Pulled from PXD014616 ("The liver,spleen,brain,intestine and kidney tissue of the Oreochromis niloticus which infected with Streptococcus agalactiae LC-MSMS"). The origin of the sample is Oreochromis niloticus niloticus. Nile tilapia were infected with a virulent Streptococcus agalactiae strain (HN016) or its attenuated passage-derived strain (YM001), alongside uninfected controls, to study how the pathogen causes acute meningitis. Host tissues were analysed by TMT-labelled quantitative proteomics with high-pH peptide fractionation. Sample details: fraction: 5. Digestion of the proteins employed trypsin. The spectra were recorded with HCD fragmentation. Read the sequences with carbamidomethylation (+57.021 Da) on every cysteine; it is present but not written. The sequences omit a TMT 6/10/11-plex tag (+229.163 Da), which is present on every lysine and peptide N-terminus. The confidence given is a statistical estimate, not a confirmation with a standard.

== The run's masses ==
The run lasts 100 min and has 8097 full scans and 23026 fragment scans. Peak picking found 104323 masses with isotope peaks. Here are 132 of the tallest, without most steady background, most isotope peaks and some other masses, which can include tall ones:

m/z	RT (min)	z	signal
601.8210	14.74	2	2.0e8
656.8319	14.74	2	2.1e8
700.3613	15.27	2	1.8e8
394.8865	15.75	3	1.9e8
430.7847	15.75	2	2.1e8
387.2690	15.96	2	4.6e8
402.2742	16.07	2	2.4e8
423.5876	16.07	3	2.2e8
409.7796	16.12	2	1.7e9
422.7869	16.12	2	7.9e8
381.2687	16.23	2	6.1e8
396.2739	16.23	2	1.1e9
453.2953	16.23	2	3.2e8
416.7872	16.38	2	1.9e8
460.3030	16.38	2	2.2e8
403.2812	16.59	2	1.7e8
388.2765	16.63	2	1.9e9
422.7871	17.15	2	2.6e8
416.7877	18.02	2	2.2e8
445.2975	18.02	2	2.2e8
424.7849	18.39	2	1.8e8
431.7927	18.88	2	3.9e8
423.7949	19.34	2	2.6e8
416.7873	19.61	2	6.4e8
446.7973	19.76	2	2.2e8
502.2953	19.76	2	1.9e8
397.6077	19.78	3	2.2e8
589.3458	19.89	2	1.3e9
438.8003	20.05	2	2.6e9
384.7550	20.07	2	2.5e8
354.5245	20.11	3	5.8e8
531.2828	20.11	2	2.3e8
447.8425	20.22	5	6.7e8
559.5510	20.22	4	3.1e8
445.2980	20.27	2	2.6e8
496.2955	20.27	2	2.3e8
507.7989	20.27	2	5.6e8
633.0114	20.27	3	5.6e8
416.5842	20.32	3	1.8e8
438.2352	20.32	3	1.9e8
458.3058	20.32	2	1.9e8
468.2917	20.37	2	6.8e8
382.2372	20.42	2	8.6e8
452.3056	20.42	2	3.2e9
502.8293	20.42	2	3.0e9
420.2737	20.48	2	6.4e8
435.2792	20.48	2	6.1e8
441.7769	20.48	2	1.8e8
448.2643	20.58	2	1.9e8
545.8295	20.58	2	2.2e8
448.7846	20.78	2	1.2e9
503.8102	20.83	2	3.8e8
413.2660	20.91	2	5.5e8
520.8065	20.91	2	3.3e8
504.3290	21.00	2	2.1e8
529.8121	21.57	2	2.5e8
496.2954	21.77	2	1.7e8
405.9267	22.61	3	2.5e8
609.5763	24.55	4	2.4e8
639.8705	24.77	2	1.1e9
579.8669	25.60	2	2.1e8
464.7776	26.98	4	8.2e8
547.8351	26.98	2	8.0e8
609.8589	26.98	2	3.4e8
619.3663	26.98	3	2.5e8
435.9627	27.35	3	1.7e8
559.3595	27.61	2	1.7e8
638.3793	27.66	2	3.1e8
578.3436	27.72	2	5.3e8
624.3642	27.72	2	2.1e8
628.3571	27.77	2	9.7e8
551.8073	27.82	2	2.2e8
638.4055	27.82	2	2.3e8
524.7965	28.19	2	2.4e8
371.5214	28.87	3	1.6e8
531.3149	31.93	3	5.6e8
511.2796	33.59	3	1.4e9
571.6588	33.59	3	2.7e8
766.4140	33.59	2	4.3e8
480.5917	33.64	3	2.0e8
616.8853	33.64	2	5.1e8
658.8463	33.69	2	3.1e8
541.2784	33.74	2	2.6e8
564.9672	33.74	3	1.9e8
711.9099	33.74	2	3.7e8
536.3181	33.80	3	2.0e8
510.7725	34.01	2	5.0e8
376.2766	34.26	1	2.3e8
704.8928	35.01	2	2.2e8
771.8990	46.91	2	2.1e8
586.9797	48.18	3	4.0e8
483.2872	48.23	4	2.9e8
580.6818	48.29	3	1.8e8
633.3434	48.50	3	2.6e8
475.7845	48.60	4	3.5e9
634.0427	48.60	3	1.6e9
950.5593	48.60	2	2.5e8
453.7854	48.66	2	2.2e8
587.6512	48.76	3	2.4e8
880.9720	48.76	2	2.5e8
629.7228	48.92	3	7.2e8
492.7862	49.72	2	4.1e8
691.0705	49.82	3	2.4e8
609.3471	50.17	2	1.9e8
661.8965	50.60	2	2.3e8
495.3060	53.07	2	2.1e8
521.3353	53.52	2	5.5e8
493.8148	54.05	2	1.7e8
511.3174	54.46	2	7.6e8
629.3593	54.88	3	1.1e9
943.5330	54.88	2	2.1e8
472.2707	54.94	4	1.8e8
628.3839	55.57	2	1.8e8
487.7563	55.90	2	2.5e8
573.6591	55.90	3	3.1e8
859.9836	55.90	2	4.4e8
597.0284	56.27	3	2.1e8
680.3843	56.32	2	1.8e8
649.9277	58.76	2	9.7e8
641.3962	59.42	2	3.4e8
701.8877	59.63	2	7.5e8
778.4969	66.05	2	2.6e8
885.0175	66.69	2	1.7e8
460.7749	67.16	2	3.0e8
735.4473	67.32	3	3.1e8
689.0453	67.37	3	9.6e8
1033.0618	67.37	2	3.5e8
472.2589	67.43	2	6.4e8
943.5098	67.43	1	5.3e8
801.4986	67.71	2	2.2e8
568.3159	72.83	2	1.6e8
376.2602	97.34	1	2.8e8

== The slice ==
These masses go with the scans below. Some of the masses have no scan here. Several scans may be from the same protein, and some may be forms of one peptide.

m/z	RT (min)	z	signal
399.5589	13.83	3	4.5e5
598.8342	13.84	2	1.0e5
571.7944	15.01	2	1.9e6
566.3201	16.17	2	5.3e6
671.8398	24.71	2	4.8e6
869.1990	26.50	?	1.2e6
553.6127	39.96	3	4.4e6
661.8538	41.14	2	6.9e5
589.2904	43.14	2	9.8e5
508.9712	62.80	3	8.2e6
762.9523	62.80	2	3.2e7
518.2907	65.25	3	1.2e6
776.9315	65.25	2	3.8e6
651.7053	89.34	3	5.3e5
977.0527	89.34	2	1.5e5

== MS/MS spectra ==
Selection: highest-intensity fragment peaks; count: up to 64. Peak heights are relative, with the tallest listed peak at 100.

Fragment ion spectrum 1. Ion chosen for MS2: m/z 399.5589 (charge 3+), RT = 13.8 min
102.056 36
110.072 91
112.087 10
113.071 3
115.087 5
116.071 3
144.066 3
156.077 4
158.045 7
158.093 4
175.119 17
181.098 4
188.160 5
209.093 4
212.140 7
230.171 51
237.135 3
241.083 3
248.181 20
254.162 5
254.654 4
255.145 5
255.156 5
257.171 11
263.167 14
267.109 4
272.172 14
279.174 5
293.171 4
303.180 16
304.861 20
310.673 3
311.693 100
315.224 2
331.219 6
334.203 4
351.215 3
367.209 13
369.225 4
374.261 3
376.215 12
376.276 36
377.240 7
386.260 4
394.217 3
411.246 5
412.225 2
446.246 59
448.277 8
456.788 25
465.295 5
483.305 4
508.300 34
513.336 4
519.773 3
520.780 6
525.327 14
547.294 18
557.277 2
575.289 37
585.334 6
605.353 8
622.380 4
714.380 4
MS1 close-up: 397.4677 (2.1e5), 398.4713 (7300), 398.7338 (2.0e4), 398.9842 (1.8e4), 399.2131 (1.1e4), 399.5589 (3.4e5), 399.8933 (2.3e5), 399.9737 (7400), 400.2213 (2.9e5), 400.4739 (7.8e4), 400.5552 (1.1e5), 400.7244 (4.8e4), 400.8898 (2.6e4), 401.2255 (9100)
Fragment ions:
175.119,y1 +R
272.172,y2 +P
525.327,y4 +PR
263.167,y4++
622.380,y5 +P
311.693,y5++
376.215,y6++ +E
331.219,b1 +T
446.246,b2 +D
575.289,b3 +E
158.093,y1-NH3
254.162,y2-H2O
255.145,y2-NH3
411.246,y3-NH3
508.300,y4-NH3
254.654,y4-NH3++
605.353,y5-NH3
303.180,y5-NH3++
367.209,y6-H2O++
557.277,b3-H2O
547.294,a3
351.215,int(PPR)
102.056,imm(E)
112.087,imm(R-NH3)
230.171,tag ion
Peptide: TDEPPRPR
Est. probability: 99%
Source protein: Mucin-17 (prr36a, A0A669CK20)

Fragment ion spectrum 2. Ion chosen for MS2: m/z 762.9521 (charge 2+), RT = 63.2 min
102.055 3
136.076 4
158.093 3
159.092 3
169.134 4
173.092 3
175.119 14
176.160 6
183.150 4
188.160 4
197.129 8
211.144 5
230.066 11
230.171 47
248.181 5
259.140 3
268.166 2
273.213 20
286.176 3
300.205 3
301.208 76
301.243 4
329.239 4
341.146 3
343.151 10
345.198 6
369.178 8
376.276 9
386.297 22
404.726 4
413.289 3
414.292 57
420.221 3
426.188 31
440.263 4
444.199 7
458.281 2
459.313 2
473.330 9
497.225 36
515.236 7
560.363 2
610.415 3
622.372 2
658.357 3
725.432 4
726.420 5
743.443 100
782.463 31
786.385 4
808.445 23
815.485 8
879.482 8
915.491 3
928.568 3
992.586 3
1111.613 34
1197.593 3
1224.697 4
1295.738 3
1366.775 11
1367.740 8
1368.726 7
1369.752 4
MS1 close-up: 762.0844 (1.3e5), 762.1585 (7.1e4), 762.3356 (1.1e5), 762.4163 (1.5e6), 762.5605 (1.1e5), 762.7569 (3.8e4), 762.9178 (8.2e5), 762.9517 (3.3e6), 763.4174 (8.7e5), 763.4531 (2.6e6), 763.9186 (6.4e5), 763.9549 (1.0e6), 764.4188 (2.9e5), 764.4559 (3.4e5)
Fragment ions:
175.119,y1 +R
420.221,y4 +GST
743.443,y7 +PLL
915.491,y9 +GD
1111.613,y11 +PV
1224.697,y12 +I
301.208,b1 +A
414.292,b2 +I
610.415,b4 +PV
782.463,b6 +GD
158.093,y1-NH3
259.140,y2-NH3
725.432,y7-H2O
726.420,y7-NH3
273.213,a1
386.297,a2
169.134,int(PV-CO)
183.150,int(IP-CO)
197.129,int(PV)
211.144,int(IP)
369.178,int(PVGD)
230.171,tag ion
Peptide: AIPVGDPLLGSTR
Est. probability: 99%
Source protein: Aldehyde dehydrogenase 9 family, member A1a, tandem duplicate 2 (ALDH9A1, A0A669D9C5)

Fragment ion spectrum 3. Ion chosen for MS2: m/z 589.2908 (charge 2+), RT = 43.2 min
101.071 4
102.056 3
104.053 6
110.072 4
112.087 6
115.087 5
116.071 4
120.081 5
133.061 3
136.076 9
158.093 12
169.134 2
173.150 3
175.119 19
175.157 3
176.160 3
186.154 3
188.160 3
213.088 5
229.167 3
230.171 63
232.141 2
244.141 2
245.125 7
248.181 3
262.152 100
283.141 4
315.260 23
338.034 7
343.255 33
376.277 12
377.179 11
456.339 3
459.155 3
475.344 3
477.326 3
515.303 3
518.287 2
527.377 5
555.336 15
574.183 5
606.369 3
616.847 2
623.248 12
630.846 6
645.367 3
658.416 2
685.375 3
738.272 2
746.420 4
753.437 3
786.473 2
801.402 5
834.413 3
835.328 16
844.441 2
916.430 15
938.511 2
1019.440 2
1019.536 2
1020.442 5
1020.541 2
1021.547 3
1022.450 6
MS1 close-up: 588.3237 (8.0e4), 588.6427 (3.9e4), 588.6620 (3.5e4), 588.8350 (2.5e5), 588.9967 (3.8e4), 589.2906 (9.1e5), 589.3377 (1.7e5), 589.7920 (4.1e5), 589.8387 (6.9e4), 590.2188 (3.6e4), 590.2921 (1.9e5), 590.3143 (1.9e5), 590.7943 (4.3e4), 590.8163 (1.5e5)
Fragment ions:
175.119,y1 +R
262.152,y2 +S
377.179,y3 +D
623.248,y5 +MD
738.272,y6 +D
835.328,y7 +P
343.255,b1 +L
555.336,b3 +PD
801.402,b5 +MD
916.430,b6 +D
158.093,y1-NH3
244.141,y2-H2O
245.125,y2-NH3
315.260,a1
213.088,int(PD)
459.155,int(PDMD)
574.183,int(PDMDD)
104.053,imm(M)
112.087,imm(R-NH3)
230.171,tag ion
Peptide: LPDMDDSR
Est. probability: 99%
Source protein: AP-2 complex subunit alpha (AP2A2, A0A669F5E3)

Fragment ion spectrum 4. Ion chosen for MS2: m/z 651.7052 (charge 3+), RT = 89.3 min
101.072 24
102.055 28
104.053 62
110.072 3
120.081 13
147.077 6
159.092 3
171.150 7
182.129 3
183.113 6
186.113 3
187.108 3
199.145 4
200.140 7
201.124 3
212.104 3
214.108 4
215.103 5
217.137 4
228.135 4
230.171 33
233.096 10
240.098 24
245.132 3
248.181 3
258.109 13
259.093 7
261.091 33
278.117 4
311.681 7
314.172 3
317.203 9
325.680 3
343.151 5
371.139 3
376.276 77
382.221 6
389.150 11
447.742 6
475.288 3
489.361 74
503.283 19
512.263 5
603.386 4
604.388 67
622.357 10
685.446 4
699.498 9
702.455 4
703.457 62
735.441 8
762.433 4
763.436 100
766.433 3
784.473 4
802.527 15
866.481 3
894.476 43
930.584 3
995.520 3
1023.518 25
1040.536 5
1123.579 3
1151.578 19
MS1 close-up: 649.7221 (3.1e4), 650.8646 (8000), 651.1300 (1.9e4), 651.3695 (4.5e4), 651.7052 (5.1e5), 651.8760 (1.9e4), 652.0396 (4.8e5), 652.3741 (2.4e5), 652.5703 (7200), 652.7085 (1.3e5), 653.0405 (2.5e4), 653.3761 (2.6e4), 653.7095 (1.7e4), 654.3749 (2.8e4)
Fragment ions:
376.276,y1 +K
489.361,y2 +L
604.388,y3 +D
703.457,y4 +V
802.527,y5 +V
930.584,y6 +Q
317.203,b1 +S
503.283,b2 +W
763.436,b4 +FI
894.476,b5 +M
1023.518,b6 +E
1151.578,b7 +Q
685.446,y4-H2O
475.288,a2
622.357,a3
735.441,a4
866.481,a5
995.520,a6
1123.579,a7
171.150,int(VV-CO)
187.108,int(VD-CO)
199.145,int(VV)
200.140,int(QV-CO)
215.103,int(VD)
217.137,int(IM-CO)
228.135,int(QV)
233.096,int(ME-CO)
240.098,int(EQ-H2O)
245.132,int(IM)
258.109,int(EQ)
261.091,int(ME)
314.172,int(VVD)
371.139,int(MEQ-H2O)
389.150,int(MEQ)
101.072,imm(Q)
102.055,imm(E)
104.053,imm(M)
120.081,imm(F)
159.092,imm(W)
230.171,tag ion
Peptide: SWFIMEQVVDLK
Est. probability: 99%
Source protein: NCC receptor 1 like protein (NCCRP 1 like, Q8AYM2)

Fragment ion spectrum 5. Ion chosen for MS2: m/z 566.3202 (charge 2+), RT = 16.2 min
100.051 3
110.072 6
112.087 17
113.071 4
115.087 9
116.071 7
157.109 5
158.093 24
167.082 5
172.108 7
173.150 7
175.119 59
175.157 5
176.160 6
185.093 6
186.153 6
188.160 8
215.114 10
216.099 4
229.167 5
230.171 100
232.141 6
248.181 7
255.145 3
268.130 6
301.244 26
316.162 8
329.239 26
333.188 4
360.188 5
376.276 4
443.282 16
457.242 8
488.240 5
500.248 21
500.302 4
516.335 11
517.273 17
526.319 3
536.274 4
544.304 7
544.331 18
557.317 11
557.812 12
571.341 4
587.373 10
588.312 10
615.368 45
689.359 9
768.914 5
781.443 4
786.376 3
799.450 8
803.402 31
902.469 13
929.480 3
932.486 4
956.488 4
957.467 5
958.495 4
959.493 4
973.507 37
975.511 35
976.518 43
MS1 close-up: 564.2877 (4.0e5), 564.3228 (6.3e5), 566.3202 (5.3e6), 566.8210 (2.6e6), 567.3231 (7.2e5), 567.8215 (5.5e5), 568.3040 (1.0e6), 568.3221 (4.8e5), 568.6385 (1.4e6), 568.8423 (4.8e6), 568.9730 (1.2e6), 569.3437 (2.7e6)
Fragment ions:
175.119,y1 +R
232.141,y2 +G
333.188,y3 +T
517.273,y5 +PS
588.312,y6 +A
689.359,y7 +T
803.402,y8 +N
329.239,b1 +V
443.282,b2 +N
544.331,b3 +T
615.368,b4 +A
799.450,b6 +PS
157.109,y1-H2O
158.093,y1-NH3
215.114,y2-NH3
316.162,y3-NH3
500.248,y5-NH3
786.376,y8-NH3
526.319,b3-H2O
781.443,b6-H2O
301.244,a1
516.335,a3
587.373,a4
557.317,precursor-H2O++
557.812,precursor-NH3++
167.082,int(PS-H2O)
185.093,int(PS)
216.099,int(NT)
112.087,imm(R-NH3)
230.171,tag ion
Peptide: VNTAPSTGR
Est. probability: 99%
Source protein: Mucin-17 (prr36a, A0A669CK20)

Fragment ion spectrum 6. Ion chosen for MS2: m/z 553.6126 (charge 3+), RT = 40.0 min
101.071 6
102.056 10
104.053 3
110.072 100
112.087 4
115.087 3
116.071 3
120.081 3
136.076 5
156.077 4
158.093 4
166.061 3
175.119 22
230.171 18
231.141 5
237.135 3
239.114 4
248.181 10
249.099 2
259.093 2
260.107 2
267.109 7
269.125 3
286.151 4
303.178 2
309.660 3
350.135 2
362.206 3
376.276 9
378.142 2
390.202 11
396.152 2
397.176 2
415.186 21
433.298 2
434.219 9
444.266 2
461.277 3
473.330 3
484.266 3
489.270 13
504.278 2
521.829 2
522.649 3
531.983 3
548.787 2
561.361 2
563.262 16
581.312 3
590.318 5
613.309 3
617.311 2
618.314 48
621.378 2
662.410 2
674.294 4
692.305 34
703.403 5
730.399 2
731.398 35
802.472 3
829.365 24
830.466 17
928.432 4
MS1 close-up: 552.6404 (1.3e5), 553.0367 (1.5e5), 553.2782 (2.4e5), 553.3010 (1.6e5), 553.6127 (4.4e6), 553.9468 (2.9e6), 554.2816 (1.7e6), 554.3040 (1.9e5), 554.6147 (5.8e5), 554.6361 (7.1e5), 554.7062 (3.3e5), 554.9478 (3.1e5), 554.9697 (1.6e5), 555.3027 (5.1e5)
Fragment ions:
175.119,y1 +R
303.178,y2 +Q
434.219,y3 +M
563.262,y4 +E
692.305,y5 +E
829.365,y6 +H
415.186,y6++
928.432,y7 +V
390.202,b1 +C
489.270,b2 +V
618.314,b3 +E
731.398,b4 +L
830.466,b5 +V
484.266,b6++ +H
548.787,b7++ +E
613.309,b8++ +E
158.093,y1-NH3
286.151,y2-NH3
674.294,y5-H2O
362.206,a1
461.277,a2
590.318,a3
703.403,a4
802.472,a5
237.135,int(VH)
239.114,int(HE-CO)
249.099,int(HE-H2O)
259.093,int(EE)
260.107,int(MQ)
267.109,int(HE)
378.142,int(HEE-H2O)
396.152,int(HEE)
101.071,imm(Q)
102.056,imm(E)
104.053,imm(M)
110.072,imm(H)
112.087,imm(R-NH3)
230.171,tag ion
Peptide: CVELVHEEMQR
Est. probability: 99%
Source protein: Dynamin-1-like protein (DNM1L, A0A669C761)

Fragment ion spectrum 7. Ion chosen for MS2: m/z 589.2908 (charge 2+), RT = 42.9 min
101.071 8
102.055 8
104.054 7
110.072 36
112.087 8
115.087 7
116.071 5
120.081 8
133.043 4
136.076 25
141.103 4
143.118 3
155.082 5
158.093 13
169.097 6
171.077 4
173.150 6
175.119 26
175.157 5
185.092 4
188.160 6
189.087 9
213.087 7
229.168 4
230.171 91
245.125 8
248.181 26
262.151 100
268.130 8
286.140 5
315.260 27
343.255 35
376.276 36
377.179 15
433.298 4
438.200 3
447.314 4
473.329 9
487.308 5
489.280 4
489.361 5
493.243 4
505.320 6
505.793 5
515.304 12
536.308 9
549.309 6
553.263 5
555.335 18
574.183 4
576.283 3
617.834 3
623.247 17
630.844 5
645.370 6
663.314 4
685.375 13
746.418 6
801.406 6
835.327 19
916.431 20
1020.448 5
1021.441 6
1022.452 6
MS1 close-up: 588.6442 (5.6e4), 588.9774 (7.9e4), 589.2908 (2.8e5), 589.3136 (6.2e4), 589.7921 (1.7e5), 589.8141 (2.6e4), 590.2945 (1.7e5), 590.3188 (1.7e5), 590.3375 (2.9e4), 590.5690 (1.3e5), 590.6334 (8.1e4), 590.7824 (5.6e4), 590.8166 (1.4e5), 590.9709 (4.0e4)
The same precursor as scan 3 and at about the same time. Shared peaks include scan 3's b3, b5, b6, y1, y2, y3, y5 and y7.
Fragment ions:
175.119,y1 +R
262.151,y2 +S
377.179,y3 +D
623.247,y5 +MD
835.327,y7 +PD
343.255,b1 +L
555.335,b3 +PD
801.406,b5 +MD
916.431,b6 +D
158.093,y1-NH3
245.125,y2-NH3
315.260,a1
574.183,int(PDMDD)
104.054,imm(M)
112.087,imm(R-NH3)
230.171,tag ion
Peptide: LPDMDDSR
Est. probability: 95%
Source protein: AP-2 complex subunit alpha (AP2A2, A0A669F5E3)

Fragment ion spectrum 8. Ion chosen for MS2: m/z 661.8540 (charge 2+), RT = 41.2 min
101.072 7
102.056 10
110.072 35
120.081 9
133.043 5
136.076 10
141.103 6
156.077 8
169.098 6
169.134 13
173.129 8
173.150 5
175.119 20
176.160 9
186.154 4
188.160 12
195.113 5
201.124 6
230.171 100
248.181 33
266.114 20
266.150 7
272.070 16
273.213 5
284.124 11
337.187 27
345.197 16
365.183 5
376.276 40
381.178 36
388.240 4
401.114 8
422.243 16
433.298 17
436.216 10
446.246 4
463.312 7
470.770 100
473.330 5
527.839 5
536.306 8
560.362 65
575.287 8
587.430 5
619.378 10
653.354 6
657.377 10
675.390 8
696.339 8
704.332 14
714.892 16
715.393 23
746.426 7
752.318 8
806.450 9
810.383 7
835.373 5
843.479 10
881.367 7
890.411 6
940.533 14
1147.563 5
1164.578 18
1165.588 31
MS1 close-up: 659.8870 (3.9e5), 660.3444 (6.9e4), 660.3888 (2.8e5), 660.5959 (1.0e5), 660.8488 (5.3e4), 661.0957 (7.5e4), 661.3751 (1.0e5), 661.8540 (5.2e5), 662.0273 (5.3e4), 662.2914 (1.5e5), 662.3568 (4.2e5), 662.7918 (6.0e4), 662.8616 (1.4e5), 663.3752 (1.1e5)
Fragment ions:
376.276,y1 +K
433.298,y2 +G
619.378,y3 +W
345.197,b1 +D
446.246,b2 +T
575.287,b3 +E
704.332,b4 +E
890.411,b5 +W
102.056,imm(E)
230.171,tag ion
Peptide: DTEEWGK
Est. probability: 80%
Source protein: Dynamin-1-like protein (DNM1L, A0A669C761), if the peptide is right

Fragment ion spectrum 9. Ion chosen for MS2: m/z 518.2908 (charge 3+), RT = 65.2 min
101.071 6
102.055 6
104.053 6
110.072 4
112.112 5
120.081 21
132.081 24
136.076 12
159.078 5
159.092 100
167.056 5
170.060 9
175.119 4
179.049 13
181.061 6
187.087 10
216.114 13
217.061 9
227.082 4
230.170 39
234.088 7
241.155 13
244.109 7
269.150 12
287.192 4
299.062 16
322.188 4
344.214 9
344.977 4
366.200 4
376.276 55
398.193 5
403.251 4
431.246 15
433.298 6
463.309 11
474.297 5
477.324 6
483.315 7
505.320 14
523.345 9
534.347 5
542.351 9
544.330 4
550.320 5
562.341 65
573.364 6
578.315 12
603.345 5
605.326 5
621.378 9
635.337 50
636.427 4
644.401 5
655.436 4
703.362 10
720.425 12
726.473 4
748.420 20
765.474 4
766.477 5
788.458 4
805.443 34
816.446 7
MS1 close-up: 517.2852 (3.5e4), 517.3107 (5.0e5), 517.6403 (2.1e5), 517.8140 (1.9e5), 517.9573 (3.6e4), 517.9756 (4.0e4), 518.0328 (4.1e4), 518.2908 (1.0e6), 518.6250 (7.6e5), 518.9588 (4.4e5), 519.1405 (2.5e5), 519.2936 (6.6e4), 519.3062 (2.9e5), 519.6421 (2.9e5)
Fragment ions:
376.276,y1 +K
505.320,y2 +E
562.341,y3 +G
605.326,y9++
344.214,b1 +N
431.246,b2 +S
578.315,b3 +F
635.337,b4 +G
748.420,b5 +L
805.443,b6 +G
544.330,y3-H2O
366.200,y4-NH3++
403.251,a2
550.320,a3
720.425,a5
216.114,int(GW-CO)
244.109,int(GW)
102.055,imm(E)
120.081,imm(F)
159.092,imm(W)
230.170,tag ion
Peptide: NSFGLGWGEK
Est. probability: 99%
Source protein: Cathepsin L.1 (LOC100705883, A0A669D2M2)

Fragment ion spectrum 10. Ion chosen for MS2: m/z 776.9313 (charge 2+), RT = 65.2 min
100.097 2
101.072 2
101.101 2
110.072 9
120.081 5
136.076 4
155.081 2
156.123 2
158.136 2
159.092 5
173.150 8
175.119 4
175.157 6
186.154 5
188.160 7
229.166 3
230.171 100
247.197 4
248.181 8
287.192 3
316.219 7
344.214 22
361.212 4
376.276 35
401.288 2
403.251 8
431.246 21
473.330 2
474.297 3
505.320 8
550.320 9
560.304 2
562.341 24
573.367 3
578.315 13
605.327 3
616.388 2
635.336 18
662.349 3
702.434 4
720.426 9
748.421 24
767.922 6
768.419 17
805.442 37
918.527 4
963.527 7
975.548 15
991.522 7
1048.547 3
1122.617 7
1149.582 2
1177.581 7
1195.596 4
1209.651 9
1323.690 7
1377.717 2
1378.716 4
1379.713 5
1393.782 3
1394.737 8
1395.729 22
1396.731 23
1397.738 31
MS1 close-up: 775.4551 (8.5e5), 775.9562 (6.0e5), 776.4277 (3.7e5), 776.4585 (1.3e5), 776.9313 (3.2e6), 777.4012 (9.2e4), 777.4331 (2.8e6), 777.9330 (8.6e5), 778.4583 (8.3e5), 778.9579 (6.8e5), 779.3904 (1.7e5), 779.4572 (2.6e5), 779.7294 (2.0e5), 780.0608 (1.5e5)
The same neutral mass as scan 9, at another charge and at about the same time. Shared peaks include that scan's b3, b4, b5, b6, y1, y2, y3 and y9++.
Fragment ions:
376.276,y1 +K
505.320,y2 +E
562.341,y3 +G
918.527,y6 +LGW
975.548,y7 +G
1122.617,y8 +F
1209.651,y9 +S
605.327,y9++
344.214,b1 +N
431.246,b2 +S
578.315,b3 +F
635.336,b4 +G
748.421,b5 +L
805.442,b6 +G
991.522,b7 +W
1048.547,b8 +G
1177.581,b9 +E
560.304,b3-H2O
316.219,a1
403.251,a2
550.320,a3
720.426,a5
963.527,a7
767.922,precursor-H2O++
768.419,precursor-NH3++
120.081,imm(F)
159.092,imm(W)
230.171,tag ion
Peptide: NSFGLGWGEK
Est. probability: 99%
Source protein: Cathepsin L.1 (LOC100705883, A0A669D2M2)

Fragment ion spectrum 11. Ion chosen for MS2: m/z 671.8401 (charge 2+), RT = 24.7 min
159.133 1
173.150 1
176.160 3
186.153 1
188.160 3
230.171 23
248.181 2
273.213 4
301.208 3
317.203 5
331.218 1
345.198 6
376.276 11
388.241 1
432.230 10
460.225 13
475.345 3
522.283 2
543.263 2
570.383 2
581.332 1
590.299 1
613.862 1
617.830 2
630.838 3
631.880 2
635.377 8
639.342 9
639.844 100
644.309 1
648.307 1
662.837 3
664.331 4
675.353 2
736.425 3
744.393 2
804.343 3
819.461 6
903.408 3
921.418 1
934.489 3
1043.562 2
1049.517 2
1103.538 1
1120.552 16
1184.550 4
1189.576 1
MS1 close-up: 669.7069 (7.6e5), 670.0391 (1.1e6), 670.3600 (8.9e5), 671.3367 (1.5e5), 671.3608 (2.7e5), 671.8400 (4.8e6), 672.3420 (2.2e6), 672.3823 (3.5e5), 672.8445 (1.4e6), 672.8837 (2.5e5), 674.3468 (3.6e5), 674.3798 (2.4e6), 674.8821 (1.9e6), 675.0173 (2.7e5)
Fragment ions:
376.276,y1 +K
475.345,y2 +V
635.377,y3 +C
736.425,y4 +T
345.198,b1 +D
460.225,b2 +D
819.461,y5-CH4SO
934.489,y6-CH4SO
543.263,b3-CH4SO
644.309,b4-CH4SO
804.343,b5-CH4SO
903.408,b6-CH4SO
317.203,a1
432.230,a2
639.844,precursor-CH4SO++
662.837,precursor-H2O++
230.171,tag ion
Peptide: DDM[+15.9949]TCVK
Est. probability: 99%
Source protein: Aldehyde dehydrogenase 9 family, member A1a, tandem duplicate 2 (ALDH9A1, A0A669D9C5)

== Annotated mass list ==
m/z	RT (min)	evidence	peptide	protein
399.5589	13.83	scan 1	TDEPPRPR	prr36a
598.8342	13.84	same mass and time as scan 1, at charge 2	TDEPPRPR	prr36a
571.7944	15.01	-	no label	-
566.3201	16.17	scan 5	VNTAPSTGR	prr36a
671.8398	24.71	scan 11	DDM[+15.9949]TCVK	ALDH9A1
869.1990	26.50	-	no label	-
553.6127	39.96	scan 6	CVELVHEEMQR	DNM1L
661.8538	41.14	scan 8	DTEEWGK (uncertain)	DNM1L, if the peptide is right
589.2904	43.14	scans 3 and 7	LPDMDDSR	AP2A2
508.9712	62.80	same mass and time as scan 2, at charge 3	AIPVGDPLLGSTR	ALDH9A1
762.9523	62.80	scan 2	AIPVGDPLLGSTR	ALDH9A1
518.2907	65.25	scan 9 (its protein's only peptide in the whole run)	NSFGLGWGEK	Cathepsin L.1 (A0A669D2M2) (rests on one peptide)
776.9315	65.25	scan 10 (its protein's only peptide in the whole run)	NSFGLGWGEK	Cathepsin L.1 (A0A669D2M2) (rests on one peptide)
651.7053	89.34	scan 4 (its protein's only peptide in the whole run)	SWFIMEQVVDLK	NCCRP 1 like (rests on one peptide)
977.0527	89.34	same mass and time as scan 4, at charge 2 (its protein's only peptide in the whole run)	SWFIMEQVVDLK	NCCRP 1 like (rests on one peptide)

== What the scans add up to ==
- Scans 1 and 5: 2 peptides of Mucin-17 (prr36a, A0A669CK20). These scans cover residues 263-271 and 723-730 of its 1490 residues.
- Scans 2 and 11: 2 peptides of Aldehyde dehydrogenase 9 family, member A1a, tandem duplicate 2 (ALDH9A1, A0A669D9C5). These scans cover residues 325-337 and 421-427 of its 532 residues.